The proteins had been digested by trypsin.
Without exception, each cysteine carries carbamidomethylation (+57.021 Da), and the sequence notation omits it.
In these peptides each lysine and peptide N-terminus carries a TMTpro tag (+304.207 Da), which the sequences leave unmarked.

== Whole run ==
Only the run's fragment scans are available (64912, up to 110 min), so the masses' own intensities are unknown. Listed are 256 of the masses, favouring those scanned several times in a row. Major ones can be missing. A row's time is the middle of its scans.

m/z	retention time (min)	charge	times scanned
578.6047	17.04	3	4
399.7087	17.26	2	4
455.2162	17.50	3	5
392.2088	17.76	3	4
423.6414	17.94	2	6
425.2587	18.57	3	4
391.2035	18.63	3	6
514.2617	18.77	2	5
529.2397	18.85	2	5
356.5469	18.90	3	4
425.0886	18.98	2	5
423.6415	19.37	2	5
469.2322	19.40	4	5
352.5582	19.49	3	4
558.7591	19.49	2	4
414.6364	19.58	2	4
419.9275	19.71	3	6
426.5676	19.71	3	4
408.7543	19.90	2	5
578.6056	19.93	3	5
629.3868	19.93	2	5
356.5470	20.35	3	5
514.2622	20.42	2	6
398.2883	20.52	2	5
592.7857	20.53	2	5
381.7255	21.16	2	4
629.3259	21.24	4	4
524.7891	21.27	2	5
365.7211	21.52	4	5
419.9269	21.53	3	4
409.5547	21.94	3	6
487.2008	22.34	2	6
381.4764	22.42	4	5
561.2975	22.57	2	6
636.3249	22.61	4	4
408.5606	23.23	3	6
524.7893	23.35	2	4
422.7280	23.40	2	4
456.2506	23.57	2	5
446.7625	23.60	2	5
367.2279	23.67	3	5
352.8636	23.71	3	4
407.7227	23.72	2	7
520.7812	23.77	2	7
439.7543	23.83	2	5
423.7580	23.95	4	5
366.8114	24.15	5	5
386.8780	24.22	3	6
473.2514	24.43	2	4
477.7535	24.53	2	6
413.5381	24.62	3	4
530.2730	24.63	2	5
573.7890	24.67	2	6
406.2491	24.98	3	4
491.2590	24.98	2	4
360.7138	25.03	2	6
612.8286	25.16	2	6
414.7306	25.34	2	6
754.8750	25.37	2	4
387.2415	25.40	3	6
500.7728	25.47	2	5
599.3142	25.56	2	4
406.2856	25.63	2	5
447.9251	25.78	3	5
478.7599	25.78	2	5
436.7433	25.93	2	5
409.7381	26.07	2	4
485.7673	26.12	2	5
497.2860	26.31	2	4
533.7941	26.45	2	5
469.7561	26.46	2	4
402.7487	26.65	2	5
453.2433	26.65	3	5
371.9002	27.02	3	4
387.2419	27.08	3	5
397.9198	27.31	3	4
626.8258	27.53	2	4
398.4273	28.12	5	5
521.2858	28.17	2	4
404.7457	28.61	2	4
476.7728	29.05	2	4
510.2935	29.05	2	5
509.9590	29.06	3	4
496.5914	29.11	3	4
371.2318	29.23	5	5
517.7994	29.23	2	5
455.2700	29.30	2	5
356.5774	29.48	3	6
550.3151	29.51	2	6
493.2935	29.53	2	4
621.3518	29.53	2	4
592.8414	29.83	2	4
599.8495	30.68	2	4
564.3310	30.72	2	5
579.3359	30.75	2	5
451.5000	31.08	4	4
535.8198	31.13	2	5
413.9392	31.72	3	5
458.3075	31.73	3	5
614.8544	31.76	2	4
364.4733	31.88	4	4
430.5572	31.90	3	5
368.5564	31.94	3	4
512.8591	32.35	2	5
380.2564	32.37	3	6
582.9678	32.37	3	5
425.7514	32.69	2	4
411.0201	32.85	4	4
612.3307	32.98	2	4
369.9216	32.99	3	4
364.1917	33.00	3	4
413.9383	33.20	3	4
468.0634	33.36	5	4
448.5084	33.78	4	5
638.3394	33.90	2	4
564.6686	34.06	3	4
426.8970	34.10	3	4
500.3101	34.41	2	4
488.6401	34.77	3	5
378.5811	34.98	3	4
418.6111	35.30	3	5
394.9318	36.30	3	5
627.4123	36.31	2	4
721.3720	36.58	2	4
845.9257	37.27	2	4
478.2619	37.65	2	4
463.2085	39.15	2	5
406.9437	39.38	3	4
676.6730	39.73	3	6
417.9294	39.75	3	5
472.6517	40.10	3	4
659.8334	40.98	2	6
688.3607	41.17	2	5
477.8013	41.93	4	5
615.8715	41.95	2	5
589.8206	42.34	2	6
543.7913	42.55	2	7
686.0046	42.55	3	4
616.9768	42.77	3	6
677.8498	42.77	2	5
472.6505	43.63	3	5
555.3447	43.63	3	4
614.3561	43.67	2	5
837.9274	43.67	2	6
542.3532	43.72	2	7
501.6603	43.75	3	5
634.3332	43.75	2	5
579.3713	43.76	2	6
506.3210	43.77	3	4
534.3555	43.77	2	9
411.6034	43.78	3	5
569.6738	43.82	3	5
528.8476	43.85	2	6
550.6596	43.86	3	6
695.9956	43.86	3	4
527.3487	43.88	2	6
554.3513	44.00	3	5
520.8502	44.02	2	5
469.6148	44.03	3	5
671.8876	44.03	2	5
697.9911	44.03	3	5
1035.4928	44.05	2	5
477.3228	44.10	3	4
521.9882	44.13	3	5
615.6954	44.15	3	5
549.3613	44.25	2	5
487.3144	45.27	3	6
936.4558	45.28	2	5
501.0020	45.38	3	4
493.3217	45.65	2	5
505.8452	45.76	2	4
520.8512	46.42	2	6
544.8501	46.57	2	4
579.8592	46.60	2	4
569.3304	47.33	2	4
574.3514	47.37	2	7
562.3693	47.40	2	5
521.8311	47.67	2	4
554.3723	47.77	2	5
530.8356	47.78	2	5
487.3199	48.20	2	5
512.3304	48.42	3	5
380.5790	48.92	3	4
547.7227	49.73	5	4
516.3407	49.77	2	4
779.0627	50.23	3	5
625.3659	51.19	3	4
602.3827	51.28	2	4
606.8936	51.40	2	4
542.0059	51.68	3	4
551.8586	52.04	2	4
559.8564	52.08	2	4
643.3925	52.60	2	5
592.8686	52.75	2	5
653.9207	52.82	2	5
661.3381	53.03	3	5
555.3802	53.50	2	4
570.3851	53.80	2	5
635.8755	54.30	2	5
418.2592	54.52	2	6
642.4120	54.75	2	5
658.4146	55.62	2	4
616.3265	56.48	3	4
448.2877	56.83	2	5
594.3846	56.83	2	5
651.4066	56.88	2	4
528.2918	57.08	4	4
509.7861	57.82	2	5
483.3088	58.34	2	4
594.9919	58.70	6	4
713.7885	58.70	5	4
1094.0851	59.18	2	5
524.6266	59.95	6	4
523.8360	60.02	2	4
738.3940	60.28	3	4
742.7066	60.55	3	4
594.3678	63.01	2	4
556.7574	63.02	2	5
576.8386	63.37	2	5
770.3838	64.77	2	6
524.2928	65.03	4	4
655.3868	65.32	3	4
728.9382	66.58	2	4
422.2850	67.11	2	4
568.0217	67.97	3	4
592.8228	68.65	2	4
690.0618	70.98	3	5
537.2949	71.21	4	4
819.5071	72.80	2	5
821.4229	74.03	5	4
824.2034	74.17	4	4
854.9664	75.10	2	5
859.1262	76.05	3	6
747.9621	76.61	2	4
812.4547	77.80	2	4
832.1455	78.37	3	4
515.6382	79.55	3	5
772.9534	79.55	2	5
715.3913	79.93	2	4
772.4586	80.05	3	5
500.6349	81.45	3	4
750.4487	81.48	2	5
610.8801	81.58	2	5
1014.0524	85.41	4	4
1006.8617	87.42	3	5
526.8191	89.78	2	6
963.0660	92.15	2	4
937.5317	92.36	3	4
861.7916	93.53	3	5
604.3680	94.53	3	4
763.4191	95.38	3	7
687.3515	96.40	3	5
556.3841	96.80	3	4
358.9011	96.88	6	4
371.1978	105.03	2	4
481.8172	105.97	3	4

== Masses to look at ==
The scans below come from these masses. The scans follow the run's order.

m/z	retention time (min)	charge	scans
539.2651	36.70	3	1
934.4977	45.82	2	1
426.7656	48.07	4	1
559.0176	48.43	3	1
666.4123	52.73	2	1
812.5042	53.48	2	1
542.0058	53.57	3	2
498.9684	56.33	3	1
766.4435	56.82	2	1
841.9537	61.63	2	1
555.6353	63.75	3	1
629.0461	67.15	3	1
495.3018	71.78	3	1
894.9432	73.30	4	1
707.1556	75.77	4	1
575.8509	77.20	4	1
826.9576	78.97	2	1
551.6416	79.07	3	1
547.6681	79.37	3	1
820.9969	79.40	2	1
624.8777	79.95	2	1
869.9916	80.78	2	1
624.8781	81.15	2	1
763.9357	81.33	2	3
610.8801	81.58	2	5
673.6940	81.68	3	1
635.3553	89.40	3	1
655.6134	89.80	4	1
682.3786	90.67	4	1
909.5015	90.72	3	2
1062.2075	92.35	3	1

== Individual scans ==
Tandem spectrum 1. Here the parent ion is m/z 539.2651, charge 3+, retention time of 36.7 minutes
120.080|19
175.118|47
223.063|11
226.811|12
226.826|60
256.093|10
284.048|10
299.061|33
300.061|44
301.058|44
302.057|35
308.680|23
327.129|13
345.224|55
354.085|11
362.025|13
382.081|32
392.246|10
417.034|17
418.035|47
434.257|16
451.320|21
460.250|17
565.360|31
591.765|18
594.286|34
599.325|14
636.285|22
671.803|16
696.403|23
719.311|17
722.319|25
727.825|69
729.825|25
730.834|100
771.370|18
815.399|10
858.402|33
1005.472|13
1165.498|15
Explained peaks:
immonium F: 120.080
y1: 175.118
y5^2: 308.680
y3: 345.224
b1: 434.257
y4: 460.250
y10^2: 591.765
b2: 594.286
y5-17: 599.325
b8^2: 636.285
b9^2: 671.803
y7-17: 771.370
y8-17: 858.402
y9-17: 1005.472
y10-17: 1165.498
First choice: ECFSGDRDAVR
Conf.: 0.99
Alternatives: none

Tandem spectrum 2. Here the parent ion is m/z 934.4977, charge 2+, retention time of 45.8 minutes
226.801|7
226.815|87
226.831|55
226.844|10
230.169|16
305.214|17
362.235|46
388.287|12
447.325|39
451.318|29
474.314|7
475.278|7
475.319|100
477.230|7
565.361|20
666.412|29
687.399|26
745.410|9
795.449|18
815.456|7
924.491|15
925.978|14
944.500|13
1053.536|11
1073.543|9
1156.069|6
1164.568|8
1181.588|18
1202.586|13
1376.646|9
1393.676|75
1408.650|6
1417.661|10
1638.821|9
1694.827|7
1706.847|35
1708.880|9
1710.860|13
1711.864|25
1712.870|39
Explained peaks:
cleaved tag: 305.214
b1: 362.235
a2: 447.325
y1: 451.318
b2: 475.319
y2: 565.361
y3: 666.412
b4: 687.399
y4: 795.449
b5: 815.456
y5: 924.491
precursor-17^2: 925.978
b6: 944.500
y6: 1053.536
b7: 1073.543
y7-17: 1164.568
y7: 1181.588
b8: 1202.586
y9-17: 1376.646
y9: 1393.676
b10: 1417.661
First choice: GIPDQEEETNK
Conf.: 0.99
Alternatives: none

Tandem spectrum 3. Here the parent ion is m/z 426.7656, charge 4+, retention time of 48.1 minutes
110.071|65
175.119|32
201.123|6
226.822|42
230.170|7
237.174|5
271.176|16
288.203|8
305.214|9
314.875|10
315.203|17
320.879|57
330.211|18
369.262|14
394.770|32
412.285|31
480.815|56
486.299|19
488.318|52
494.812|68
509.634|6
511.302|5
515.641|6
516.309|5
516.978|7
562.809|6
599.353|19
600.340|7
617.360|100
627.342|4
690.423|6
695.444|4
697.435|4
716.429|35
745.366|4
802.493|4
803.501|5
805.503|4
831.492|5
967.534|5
Explained peaks:
immonium H: 110.071
y1: 175.119
SL internal: 201.123
y2-17: 271.176
y2: 288.203
cleaved tag: 305.214
b3^3: 330.211
b1^2: 369.262
b3-17^2: 486.299
y4: 488.318
b3^2: 494.812
y5-18: 599.353
y5-17: 600.340
y5: 617.360
y6: 716.429
y8: 967.534
First choice: KNHVESLLR
Conf.: 0.99
Alternatives: none

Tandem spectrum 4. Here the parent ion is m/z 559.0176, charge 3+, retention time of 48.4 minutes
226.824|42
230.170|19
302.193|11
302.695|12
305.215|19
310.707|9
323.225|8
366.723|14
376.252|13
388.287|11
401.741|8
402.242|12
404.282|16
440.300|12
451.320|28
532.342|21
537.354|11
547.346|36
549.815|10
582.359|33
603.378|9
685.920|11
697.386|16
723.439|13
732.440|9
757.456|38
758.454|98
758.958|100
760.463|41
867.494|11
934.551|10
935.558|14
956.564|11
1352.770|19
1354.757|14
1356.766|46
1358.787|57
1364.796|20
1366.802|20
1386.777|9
Explained peaks:
cleaved tag: 305.215
b1: 376.252
b3^2: 440.300
y1: 451.320
b5^2: 547.346
y2: 582.359
y3: 697.386
y5: 867.494
First choice: AKAVDMK
Conf.: 0.99
Alternatives: none

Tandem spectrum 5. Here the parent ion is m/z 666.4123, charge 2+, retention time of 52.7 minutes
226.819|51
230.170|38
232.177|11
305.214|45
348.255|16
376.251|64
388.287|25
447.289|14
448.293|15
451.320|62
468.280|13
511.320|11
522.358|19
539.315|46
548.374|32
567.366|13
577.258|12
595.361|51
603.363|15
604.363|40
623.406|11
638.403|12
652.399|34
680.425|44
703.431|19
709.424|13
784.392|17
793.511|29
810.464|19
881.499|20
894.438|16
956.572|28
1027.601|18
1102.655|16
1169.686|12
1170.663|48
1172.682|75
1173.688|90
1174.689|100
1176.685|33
Explained peaks:
cleaved tag: 305.214
a1: 348.255
b1: 376.251
y1: 451.320
a2: 511.320
y2: 522.358
b2: 539.315
y3: 623.406
b3: 652.399
y4: 680.425
b4: 709.424
y5: 793.511
b5: 810.464
b6: 881.499
y6: 956.572
First choice: AYLGTAK
Conf.: 0.99
Alternatives: none

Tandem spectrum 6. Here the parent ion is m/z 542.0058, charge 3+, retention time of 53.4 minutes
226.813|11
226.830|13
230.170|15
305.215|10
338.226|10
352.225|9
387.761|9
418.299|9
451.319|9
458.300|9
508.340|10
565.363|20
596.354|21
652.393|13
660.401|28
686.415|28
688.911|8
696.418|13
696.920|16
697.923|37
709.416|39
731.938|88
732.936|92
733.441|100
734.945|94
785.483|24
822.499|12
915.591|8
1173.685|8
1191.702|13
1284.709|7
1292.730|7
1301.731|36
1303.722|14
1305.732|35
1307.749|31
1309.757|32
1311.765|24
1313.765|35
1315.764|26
Explained peaks:
cleaved tag: 305.215
b3^2: 352.225
b1: 418.299
y1: 451.319
b5^2: 458.300
y2: 508.340
y3: 565.363
y4: 652.393
b3-17: 686.415
y5: 709.416
b4-17: 785.483
y6: 822.499
b5: 915.591
b9: 1173.685
First choice: IREVIGSGGK
Conf.: 0.99
Alternatives: none

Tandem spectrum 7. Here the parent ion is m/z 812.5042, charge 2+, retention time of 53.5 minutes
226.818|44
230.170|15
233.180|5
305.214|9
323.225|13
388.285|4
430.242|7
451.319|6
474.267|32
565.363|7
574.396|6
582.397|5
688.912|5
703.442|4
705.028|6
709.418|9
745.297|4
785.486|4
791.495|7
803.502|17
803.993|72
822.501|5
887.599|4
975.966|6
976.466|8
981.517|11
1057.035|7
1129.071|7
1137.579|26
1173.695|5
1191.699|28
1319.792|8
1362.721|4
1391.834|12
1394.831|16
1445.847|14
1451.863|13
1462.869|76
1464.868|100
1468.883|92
The same neutral mass as scan 6, at another charge and at about the same time. Recurring here: scan 6's b9, y1, y3, y5 and y6.
Explained peaks:
cleaved tag: 305.214
y1: 451.319
y3: 565.363
b2: 574.396
b3: 703.442
y5: 709.418
b4-17: 785.486
precursor-18^2: 803.502
precursor-17^2: 803.993
y6: 822.501
b9: 1173.695
First choice: IREVIGSGGK
Conf.: 0.99
Alternatives: none

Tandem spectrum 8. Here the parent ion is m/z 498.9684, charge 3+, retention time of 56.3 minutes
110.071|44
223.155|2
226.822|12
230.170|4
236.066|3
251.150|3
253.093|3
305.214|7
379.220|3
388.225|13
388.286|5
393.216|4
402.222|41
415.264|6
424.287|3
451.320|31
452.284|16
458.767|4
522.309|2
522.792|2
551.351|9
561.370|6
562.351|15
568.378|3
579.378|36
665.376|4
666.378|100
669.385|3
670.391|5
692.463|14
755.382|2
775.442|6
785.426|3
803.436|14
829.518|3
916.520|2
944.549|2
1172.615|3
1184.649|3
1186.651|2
Explained peaks:
immonium H: 110.071
HL-28 internal: 223.155
HL internal: 251.150
DH internal: 253.093
cleaved tag: 305.214
b4-18^2: 393.216
b4^2: 402.222
y4^2: 415.264
a1: 424.287
y1: 451.320
b1: 452.284
b5^2: 458.767
y6^2: 522.309
b6^2: 522.792
b2: 551.351
y2-18: 561.370
y2-17: 562.351
y2: 579.378
b3: 666.378
y3: 692.463
a4: 775.442
b4-18: 785.426
b4: 803.436
y4: 829.518
b5: 916.520
y5: 944.549
First choice: FVDHLQK
Conf.: 0.99
Alternatives: none

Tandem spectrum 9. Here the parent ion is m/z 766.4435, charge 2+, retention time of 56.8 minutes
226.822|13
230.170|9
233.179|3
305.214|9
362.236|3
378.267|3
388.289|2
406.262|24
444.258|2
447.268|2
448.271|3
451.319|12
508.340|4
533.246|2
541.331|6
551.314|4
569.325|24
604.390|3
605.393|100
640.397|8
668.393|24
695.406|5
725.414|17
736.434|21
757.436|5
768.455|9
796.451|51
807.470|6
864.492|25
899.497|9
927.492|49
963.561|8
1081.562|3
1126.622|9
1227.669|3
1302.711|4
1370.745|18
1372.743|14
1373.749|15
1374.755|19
Explained peaks:
cleaved tag: 305.214
a1: 378.267
b1: 406.262
y1: 451.319
y2: 508.340
a2: 541.331
b2-18: 551.314
b2: 569.325
y3: 605.393
a3: 640.397
b3: 668.393
b4: 725.414
y4: 736.434
precursor-18^2: 757.436
a5: 768.455
b5: 796.451
y5: 807.470
y6: 864.492
a6: 899.497
b6: 927.492
y7: 963.561
b8: 1081.562
y8: 1126.622
First choice: TYVGAMPGK
Conf.: 0.99
Alternatives: none

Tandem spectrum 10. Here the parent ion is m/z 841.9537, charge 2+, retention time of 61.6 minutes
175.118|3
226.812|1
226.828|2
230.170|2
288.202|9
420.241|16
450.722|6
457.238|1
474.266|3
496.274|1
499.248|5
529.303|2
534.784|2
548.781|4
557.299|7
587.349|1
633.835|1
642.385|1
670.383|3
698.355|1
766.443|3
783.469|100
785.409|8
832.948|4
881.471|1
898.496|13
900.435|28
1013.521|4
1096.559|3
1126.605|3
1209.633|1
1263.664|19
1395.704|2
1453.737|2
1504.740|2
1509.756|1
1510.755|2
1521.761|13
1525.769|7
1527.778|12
Explained peaks:
y1: 175.118
y2: 288.202
b1: 420.241
y4-17: 457.238
y4: 474.266
PVIGE internal: 496.274
b6^2: 499.248
a2: 529.303
b7^2: 548.781
b2: 557.299
y5: 587.349
b9^2: 633.835
a3: 642.385
b3: 670.383
b10^2: 698.355
y7-17: 766.443
y7: 783.469
b4: 785.409
precursor-18^2: 832.948
y8-17: 881.471
y8: 898.496
b5: 900.435
y9: 1013.521
b7: 1096.559
y10: 1126.605
b8: 1209.633
y11: 1263.664
b10: 1395.704
First choice: DHLDDPVIGELR
Conf.: 0.99
Alternatives: none

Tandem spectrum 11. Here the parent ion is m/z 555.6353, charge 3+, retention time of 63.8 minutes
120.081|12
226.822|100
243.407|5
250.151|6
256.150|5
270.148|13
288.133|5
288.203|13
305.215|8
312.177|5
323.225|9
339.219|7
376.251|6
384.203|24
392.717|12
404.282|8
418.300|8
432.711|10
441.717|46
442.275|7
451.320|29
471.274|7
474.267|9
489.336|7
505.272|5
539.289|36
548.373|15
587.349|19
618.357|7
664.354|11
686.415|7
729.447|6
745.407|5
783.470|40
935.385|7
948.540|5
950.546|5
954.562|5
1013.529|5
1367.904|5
Against scan 10, this peptide measures about 18.01 Da lighter. Recurring here: that scan's y2, y4, y5, y7 and y9. Moved by the same mass: that scan's b2 to 539.289.
Explained peaks:
b2^2: 270.148
y2: 288.203
cleaved tag: 305.215
b4^2: 384.203
b5-18^2: 432.711
b5^2: 441.717
y4: 474.267
b2: 539.289
y5: 587.349
y6: 686.415
y7: 783.470
y9: 1013.529
First choice: D[Dehydrated]HLDDPVIGELR
Conf.: 0.85
Alternatives: none

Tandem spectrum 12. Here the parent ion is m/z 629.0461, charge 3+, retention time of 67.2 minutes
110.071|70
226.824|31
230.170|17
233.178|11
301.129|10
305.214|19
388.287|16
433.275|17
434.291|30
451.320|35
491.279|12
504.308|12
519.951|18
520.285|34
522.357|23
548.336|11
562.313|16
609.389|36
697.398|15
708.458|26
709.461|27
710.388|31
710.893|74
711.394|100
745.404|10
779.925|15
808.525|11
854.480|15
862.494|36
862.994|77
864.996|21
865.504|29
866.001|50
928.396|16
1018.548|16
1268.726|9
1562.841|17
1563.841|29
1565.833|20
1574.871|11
Explained peaks:
cleaved tag: 305.214
b1: 433.275
y4^2: 434.291
b2: 504.308
b7: 1018.548
y8: 1268.726
First choice: QALNATDFLKR
Conf.: 0.55
Alternatives: none

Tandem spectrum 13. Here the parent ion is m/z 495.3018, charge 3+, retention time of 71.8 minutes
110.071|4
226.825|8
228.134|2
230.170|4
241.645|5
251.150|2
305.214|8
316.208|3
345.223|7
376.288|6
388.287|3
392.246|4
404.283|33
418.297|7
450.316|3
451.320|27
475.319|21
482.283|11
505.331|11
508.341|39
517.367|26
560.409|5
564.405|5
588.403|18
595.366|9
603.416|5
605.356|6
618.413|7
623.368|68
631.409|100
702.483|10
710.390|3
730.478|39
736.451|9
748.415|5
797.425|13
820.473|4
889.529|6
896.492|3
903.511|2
Explained peaks:
immonium H: 110.071
y4^2: 241.645
cleaved tag: 305.214
y3: 345.223
b1: 418.297
b2: 475.319
y4: 482.283
a3: 560.409
b3: 588.403
y5: 595.366
y6: 710.390
y7: 797.425
b6: 889.529
y8: 896.492
First choice: IGIVSDIHIGR
Conf.: 0.99
Alternatives: none

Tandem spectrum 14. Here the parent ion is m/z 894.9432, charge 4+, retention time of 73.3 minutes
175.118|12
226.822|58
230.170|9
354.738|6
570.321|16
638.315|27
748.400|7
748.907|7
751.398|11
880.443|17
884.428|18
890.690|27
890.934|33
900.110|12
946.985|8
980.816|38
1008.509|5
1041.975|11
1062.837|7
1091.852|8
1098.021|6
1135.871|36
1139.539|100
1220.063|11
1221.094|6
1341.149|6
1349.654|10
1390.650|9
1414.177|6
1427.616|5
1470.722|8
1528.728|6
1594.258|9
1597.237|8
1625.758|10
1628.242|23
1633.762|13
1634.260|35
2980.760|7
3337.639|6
Explained peaks:
y1: 175.118
y3^2: 354.738
y7^2: 570.321
b3: 638.315
y10^2: 748.400
y10^2 13C: 748.907
b4: 751.398
b5: 880.443
precursor-17^4: 890.690
precursor-17^4 13C: 890.934
y13-17^2: 946.985
b6: 1008.509
b15^2: 1098.021
First choice: SMDLEQECEQLREELNETNSETKR
Conf.: 0.90
Alternatives: none

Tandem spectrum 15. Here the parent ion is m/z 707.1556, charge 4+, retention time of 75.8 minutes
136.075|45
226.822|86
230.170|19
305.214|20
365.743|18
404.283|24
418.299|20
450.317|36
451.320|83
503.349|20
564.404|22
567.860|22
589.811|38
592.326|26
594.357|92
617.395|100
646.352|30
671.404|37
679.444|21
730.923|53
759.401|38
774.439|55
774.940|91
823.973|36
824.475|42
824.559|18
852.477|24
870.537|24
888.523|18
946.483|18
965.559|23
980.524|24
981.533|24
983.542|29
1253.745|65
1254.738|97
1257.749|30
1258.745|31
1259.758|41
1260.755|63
Explained peaks:
immonium Y: 136.075
cleaved tag: 305.214
b1: 404.283
y1: 451.320
b2: 503.349
y7^2: 567.860
b3: 617.395
y10^2: 730.923
y11^2: 774.439
y11^2 13C: 774.940
y12^2: 823.973
y12^2 13C: 824.475
b6-18: 870.537
First choice: VVNIASYQVSPNDVVSIREK
Conf.: 0.90
Alternatives: none

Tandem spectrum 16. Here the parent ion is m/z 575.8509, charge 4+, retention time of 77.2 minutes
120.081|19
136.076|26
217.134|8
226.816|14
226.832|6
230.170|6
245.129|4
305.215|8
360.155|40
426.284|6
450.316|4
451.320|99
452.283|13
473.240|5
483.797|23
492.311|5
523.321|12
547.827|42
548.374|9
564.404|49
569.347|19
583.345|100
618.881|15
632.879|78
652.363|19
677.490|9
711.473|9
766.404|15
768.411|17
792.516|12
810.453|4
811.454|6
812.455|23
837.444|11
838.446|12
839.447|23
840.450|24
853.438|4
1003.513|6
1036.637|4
Explained peaks:
immonium F: 120.081
PF-28 internal: 217.134
PF internal: 245.129
cleaved tag: 305.215
PFD internal: 360.155
b2^2: 426.284
y1: 451.320
PFDL internal: 473.240
b3^2: 483.797
b4^2: 547.827
y2: 564.404
b5^2: 583.345
b6^2: 632.879
y3: 677.490
y4: 792.516
b9^2: 812.455
y6: 1036.637
First choice: NKDQAVPFDLIK
Conf.: 0.99
Alternatives: none

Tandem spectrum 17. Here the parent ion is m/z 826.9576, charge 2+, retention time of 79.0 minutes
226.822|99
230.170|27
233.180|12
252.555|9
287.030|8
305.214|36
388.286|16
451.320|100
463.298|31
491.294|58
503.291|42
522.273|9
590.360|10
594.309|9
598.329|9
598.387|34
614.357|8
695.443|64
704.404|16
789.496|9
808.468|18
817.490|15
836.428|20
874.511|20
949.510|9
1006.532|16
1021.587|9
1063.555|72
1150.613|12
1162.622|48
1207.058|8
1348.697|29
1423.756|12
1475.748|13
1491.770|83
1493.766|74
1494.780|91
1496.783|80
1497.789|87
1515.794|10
Explained peaks:
cleaved tag: 305.214
a1: 463.298
b1: 491.294
y4: 503.291
b2: 590.360
b4: 704.404
a5: 789.496
b5: 817.490
y7: 836.428
b6: 874.511
y8: 949.510
y9: 1006.532
b7: 1021.587
y10: 1063.555
b8: 1150.613
y11: 1162.622
b10-17: 1348.697
First choice: WVGGIGFESQIR
Conf.: 0.99
Alternatives: none

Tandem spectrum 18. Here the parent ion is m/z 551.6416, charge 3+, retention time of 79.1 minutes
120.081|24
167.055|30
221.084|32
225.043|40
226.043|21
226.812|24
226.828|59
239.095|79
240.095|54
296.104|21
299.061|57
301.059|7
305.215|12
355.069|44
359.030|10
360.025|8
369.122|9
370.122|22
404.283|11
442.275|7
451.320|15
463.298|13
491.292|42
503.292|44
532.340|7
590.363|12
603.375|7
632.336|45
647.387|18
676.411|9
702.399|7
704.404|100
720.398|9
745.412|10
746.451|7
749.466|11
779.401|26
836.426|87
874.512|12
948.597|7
Same neutral mass as scan 17, in a different charge state and at about the same time. Shared peaks include scan 17's b1, b2, b4, b6, y4 and y7.
Explained peaks:
immonium F: 120.081
cleaved tag: 305.215
a1: 463.298
b1: 491.292
y4: 503.292
b2: 590.363
y5: 632.336
b3: 647.387
a4: 676.411
b4: 704.404
y6: 779.401
y7: 836.426
b6: 874.512
First choice: WVGGIGFESQIR
Conf.: 0.99
Alternatives: none

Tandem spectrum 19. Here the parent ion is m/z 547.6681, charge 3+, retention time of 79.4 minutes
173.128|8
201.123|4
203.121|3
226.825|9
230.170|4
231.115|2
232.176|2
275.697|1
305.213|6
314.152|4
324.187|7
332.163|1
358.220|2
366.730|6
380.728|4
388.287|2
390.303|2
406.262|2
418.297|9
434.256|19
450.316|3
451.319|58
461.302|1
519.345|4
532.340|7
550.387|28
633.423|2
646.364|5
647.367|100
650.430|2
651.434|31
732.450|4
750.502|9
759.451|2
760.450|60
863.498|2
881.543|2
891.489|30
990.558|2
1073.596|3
Explained peaks:
VT-28 internal: 173.128
VT internal: 201.123
MV-28 internal: 203.121
MV internal: 231.115
y2^2: 275.697
cleaved tag: 305.213
MVT-18 internal: 314.152
MVT internal: 332.163
a1: 390.303
b1: 418.297
y1: 451.319
b2: 532.340
y2: 550.387
y3-18: 633.423
b3: 647.367
y3: 651.434
a4: 732.450
y4: 750.502
b4: 760.450
a5: 863.498
y5: 881.543
b5: 891.489
b6: 990.558
b7-18: 1073.596
First choice: LNDIMVTVK
Conf.: 0.99
Alternatives: none

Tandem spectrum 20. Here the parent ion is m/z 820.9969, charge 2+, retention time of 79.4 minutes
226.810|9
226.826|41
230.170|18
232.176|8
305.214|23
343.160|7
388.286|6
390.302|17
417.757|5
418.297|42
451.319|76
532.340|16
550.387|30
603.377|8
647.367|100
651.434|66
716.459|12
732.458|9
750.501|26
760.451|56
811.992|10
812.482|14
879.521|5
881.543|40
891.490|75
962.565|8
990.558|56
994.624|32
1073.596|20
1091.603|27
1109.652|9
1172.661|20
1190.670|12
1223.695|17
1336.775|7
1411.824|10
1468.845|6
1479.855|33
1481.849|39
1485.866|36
The same neutral mass as scan 19, in a different charge state and at about the same time. Recurring here: that scan's b4, b5, b6, y1, y2, y3, y4 and y5.
Explained peaks:
cleaved tag: 305.214
NDI internal: 343.160
a1: 390.302
b1: 418.297
y1: 451.319
b2: 532.340
y2: 550.387
b3: 647.367
y3: 651.434
a4: 732.458
y4: 750.501
b4: 760.451
precursor-18^2: 811.992
precursor-17^2: 812.482
y5: 881.543
b5: 891.490
a6: 962.565
b6: 990.558
y6: 994.624
b7-18: 1073.596
b7: 1091.603
y7: 1109.652
b8-18: 1172.661
b8: 1190.670
y8: 1223.695
First choice: LNDIMVTVK
Conf.: 0.99
Alternatives: none

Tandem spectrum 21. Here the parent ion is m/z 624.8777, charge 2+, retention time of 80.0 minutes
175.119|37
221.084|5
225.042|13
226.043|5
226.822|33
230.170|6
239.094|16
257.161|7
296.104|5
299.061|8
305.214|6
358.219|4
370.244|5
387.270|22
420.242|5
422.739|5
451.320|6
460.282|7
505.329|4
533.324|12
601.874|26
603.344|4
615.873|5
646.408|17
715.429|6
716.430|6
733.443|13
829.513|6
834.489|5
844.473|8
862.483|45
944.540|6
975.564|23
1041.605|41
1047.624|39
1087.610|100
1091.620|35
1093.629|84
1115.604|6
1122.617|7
Explained peaks:
y1: 175.119
y2-17: 257.161
cleaved tag: 305.214
y3-17: 370.244
y3: 387.270
b1: 420.242
a2: 505.329
b2: 533.324
y5: 603.344
precursor-18^2: 615.873
b3: 646.408
b4-18: 715.429
y6: 716.430
b4: 733.443
y7: 829.513
a5: 834.489
b5-18: 844.473
b5: 862.483
b6: 975.564
First choice: S[Formyl]ILSELVR
Conf.: 0.90
Alternatives: none

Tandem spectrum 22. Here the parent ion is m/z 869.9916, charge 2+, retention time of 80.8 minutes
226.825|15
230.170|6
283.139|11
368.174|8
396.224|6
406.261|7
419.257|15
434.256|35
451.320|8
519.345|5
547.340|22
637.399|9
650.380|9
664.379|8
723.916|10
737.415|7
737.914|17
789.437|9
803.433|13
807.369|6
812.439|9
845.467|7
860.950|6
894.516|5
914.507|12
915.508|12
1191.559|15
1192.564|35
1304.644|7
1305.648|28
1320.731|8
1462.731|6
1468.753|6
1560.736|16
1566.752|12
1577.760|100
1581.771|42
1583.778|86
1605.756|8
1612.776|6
Explained peaks:
b1: 419.257
y1: 451.320
y2: 637.399
b5: 845.467
y4: 894.516
y8: 1320.731
First choice: NPTIDAWWK
Conf.: 0.90
Alternatives: none

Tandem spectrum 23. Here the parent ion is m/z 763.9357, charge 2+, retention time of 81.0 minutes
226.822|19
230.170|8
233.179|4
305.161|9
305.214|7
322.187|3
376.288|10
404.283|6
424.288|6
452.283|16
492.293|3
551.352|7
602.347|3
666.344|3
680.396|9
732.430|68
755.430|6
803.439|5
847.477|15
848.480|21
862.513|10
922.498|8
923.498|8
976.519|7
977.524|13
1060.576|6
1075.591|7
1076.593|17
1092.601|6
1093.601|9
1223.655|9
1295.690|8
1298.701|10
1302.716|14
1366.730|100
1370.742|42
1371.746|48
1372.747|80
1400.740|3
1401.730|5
Explained peaks:
y2-17: 305.161
cleaved tag: 305.214
y2: 322.187
a1: 424.288
b1: 452.283
y4: 492.293
b2: 551.352
b3: 680.396
precursor-17^2: 755.430
y8: 847.477
b6: 922.498
b6 13C: 923.498
y9: 976.519
y10: 1075.591
b8: 1092.601
First choice: FVEGGQLGIFR
Conf.: 0.99
Alternatives: none

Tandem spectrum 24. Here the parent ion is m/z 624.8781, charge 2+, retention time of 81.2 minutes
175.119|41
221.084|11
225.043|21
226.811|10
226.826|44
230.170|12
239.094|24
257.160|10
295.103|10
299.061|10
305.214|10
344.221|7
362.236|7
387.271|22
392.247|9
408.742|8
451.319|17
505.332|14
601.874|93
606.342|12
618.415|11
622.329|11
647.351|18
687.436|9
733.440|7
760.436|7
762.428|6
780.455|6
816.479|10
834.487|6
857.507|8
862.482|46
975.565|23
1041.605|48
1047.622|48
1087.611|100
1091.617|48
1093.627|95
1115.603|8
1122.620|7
Same precursor as scan 21. A modification may sit on another residue here, which would move the fragments between the two sites. The peaks in common include scan 21's b4, b5, b6, y1 and y3.
Explained peaks:
y1: 175.119
y2-17: 257.160
cleaved tag: 305.214
y3: 387.271
b1: 392.247
b2: 505.332
b3: 618.415
b4: 733.440
a5: 834.487
y7: 857.507
b5: 862.482
b6: 975.565
First choice: SILS[Formyl]ELVR
Conf.: 0.90
Alternatives: none

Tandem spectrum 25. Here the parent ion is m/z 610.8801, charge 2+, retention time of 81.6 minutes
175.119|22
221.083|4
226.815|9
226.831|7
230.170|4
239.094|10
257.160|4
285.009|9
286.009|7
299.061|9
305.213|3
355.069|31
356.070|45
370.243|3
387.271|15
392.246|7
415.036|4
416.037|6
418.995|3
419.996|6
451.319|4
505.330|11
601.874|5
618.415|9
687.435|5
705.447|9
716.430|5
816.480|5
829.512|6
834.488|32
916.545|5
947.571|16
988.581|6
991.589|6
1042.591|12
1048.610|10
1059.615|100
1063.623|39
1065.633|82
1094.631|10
Compared with scan 21, the neutral mass is about 28.00 Da lighter. Shared peaks include scan 21's y1, y3, y6 and y7. Moved by the same mass: scan 21's b1 to 392.246, b2 to 505.330, b3 to 618.415, b4 to 705.447, b5 to 834.488.
Explained peaks:
y1: 175.119
y2-17: 257.160
cleaved tag: 305.213
y3-17: 370.243
y3: 387.271
b1: 392.246
b2: 505.330
precursor-18^2: 601.874
b3: 618.415
b4-18: 687.435
b4: 705.447
y6: 716.430
b5-18: 816.480
y7: 829.512
b5: 834.488
b6: 947.571
First choice: SILSELVR
Conf.: 0.99
Alternatives: none

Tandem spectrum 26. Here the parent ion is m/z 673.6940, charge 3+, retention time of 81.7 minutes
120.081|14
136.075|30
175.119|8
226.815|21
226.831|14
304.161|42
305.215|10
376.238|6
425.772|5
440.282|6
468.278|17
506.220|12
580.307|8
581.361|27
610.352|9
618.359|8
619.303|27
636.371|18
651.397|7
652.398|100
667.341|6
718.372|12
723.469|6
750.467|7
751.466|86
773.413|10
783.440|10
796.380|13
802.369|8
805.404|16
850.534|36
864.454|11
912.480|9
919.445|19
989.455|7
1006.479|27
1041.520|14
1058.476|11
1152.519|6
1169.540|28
Explained peaks:
immonium Y: 136.075
y1: 175.119
y2: 304.161
cleaved tag: 305.215
a1: 440.282
b1: 468.278
y4: 506.220
b2: 581.361
y5: 619.303
b3: 652.398
y6: 718.372
a4: 723.469
b4: 751.466
y7: 805.404
b5: 850.534
y8: 919.445
y9-17: 989.455
y9: 1006.479
y10-17: 1152.519
y10: 1169.540
First choice: YLAVVYSNSVLSDER
Conf.: 0.99
Alternatives: none

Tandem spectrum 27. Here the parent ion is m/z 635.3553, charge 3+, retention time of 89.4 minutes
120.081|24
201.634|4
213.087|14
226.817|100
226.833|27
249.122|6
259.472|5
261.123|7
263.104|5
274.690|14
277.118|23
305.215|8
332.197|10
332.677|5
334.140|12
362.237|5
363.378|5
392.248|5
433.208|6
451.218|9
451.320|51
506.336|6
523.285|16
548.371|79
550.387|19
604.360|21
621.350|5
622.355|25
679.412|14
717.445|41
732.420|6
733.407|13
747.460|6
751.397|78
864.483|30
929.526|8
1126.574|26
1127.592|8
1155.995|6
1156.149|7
Explained peaks:
immonium F: 120.081
FD internal: 263.104
y2^2: 274.690
cleaved tag: 305.215
b1: 392.248
y1: 451.320
b2: 523.285
y2: 548.371
b3: 622.355
y3: 679.412
b4: 751.397
b5: 864.483
b7: 1126.574
First choice: SMVELFDVMPK
Conf.: 0.99
Alternatives: none

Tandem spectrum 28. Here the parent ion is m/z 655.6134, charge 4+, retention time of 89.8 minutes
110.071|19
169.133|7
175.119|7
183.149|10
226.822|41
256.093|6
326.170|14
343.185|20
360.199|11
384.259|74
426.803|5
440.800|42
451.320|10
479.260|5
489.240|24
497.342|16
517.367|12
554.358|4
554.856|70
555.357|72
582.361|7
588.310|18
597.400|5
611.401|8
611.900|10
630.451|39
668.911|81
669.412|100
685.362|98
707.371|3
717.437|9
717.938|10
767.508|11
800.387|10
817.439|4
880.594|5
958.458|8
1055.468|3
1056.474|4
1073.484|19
Explained peaks:
immonium H: 110.071
y1: 175.119
IDP internal: 326.170
y6^2: 343.185
y3: 360.199
b4^2: 384.259
b5^2: 440.800
HLID internal: 479.260
y4: 489.240
b6^2: 497.342
b2: 517.367
b7^2: 554.856
b7^2 13C: 555.357
y5: 588.310
b8^2: 611.401
b8^2 13C: 611.900
b3: 630.451
b9^2: 668.911
b9^2 13C: 669.412
y6: 685.362
b10^2: 717.437
b10^2 13C: 717.938
b4: 767.508
y7: 800.387
b5: 880.594
y9: 958.458
y10-18: 1055.468
y10: 1073.484
First choice: VLLHLIDIDPIDGTDPVENAR
Conf.: 0.99
Alternatives: none

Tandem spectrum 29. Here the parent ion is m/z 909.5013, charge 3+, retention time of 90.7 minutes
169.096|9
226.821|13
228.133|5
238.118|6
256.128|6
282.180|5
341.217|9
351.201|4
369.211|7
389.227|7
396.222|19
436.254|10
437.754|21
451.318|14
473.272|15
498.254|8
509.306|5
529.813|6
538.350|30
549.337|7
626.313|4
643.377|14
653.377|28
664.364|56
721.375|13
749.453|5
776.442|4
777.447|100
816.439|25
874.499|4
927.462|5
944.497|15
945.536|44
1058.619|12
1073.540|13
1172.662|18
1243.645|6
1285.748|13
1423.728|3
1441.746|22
Explained peaks:
PA internal: 169.096
LN internal: 228.133
PTG-18 internal: 238.118
PTG internal: 256.128
LPA internal: 282.180
LNL internal: 341.217
LPTG internal: 369.211
PALN internal: 396.222
b1: 436.254
y1: 451.318
PTGLE internal: 498.254
PALNL internal: 509.306
y2: 538.350
b2: 549.337
PTGLEQ internal: 626.313
y3: 653.377
b3: 664.364
y10^2: 721.375
a4: 749.453
b4: 777.447
y4: 816.439
b5: 874.499
y5: 944.497
b6: 945.536
b7: 1058.619
y6: 1073.540
b8: 1172.662
y8: 1243.645
b9: 1285.748
y10-18: 1423.728
y10: 1441.746
First choice: MIDLPALNLPTGLEQYDSK
Conf.: 0.99
Alternatives: none

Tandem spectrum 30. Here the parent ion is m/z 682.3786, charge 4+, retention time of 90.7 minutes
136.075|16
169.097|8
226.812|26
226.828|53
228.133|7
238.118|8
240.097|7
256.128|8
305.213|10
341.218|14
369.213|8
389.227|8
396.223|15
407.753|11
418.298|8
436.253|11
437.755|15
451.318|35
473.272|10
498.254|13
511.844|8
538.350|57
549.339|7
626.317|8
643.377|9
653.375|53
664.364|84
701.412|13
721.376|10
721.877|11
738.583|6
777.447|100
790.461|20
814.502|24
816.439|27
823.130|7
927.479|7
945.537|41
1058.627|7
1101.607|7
The same neutral mass as scan 29, at another charge and at about the same time. Recurring here: that scan's b4, b6, b7, y1, y2, y3, y4 and y10^2.
Explained peaks:
immonium Y: 136.075
PA internal: 169.097
LN internal: 228.133
PTG-18 internal: 238.118
PTG internal: 256.128
cleaved tag: 305.213
LNL internal: 341.218
LPTG internal: 369.213
PALN internal: 396.223
b1: 436.253
y1: 451.318
PTGLE internal: 498.254
y2: 538.350
b2: 549.339
y3: 653.375
b3: 664.364
y10^2: 721.376
y10^2 13C: 721.877
b4: 777.447
y4: 816.439
y5-17: 927.479
b6: 945.537
b7: 1058.627
First choice: MIDLPALNLPTGLEQYDSK
Conf.: 0.99
Alternatives: none

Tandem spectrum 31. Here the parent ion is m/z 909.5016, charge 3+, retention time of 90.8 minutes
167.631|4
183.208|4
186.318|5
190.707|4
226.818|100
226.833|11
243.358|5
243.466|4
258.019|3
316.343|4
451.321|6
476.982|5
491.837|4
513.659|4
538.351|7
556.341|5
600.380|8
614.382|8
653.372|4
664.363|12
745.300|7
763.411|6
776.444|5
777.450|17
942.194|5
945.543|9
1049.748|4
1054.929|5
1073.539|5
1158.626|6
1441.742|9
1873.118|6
Same precursor as scan 29 and at about the same time. Shared peaks include that scan's b3, b4, b6, y1, y2, y3, y6 and y10.
Explained peaks:
y1: 451.321
y2: 538.351
y3: 653.372
b3: 664.363
b4: 777.450
b6: 945.543
y6: 1073.539
y10: 1441.742
First choice: MIDLPALNLPTGLEQYDSK
Conf.: 0.90
Alternatives: none

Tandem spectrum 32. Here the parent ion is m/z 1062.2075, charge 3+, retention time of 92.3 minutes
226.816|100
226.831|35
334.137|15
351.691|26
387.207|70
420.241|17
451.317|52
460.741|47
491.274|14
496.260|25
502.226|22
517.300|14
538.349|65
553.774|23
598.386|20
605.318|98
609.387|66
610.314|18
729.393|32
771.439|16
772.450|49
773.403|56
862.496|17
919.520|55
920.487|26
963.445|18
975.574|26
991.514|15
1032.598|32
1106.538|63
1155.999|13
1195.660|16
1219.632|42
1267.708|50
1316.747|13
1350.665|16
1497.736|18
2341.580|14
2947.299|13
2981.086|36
Explained peaks:
FAD internal: 334.137
b1: 420.241
y1: 451.317
b2: 491.274
PAFAD internal: 502.226
y2: 538.349
b3: 605.318
y3: 609.387
y4: 772.450
b5: 773.403
y5: 919.520
b6: 920.487
b7: 991.514
y6: 1032.598
b8: 1106.538
b9: 1219.632
y9: 1316.747
b10: 1350.665
b11: 1497.736
First choice: DANPAFADLMFEQNGLNLFYASK
Conf.: 0.90
Alternatives: none

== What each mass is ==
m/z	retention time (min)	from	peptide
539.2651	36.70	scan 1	ECFSGDRDAVR
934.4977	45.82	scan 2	GIPDQEEETNK
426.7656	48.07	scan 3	KNHVESLLR
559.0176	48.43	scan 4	AKAVDMK
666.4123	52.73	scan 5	AYLGTAK
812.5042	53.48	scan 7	IREVIGSGGK
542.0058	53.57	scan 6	IREVIGSGGK
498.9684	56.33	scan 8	FVDHLQK
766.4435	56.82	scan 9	TYVGAMPGK
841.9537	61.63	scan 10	DHLDDPVIGELR
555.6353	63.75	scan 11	D[Dehydrated]HLDDPVIGELR
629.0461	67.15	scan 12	QALNATDFLKR (uncertain)
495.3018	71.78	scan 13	IGIVSDIHIGR
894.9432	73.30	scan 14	SMDLEQECEQLREELNETNSETKR
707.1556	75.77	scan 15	VVNIASYQVSPNDVVSIREK
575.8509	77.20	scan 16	NKDQAVPFDLIK
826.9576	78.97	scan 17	WVGGIGFESQIR
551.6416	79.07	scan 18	WVGGIGFESQIR
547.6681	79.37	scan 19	LNDIMVTVK
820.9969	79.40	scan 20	LNDIMVTVK
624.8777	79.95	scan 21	S[Formyl]ILSELVR
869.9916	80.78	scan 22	NPTIDAWWK
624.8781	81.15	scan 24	SILS[Formyl]ELVR
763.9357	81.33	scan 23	FVEGGQLGIFR
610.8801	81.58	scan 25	SILSELVR
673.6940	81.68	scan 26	YLAVVYSNSVLSDER
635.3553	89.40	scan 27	SMVELFDVMPK
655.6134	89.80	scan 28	VLLHLIDIDPIDGTDPVENAR
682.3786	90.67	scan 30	MIDLPALNLPTGLEQYDSK
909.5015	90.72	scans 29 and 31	MIDLPALNLPTGLEQYDSK
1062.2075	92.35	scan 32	DANPAFADLMFEQNGLNLFYASK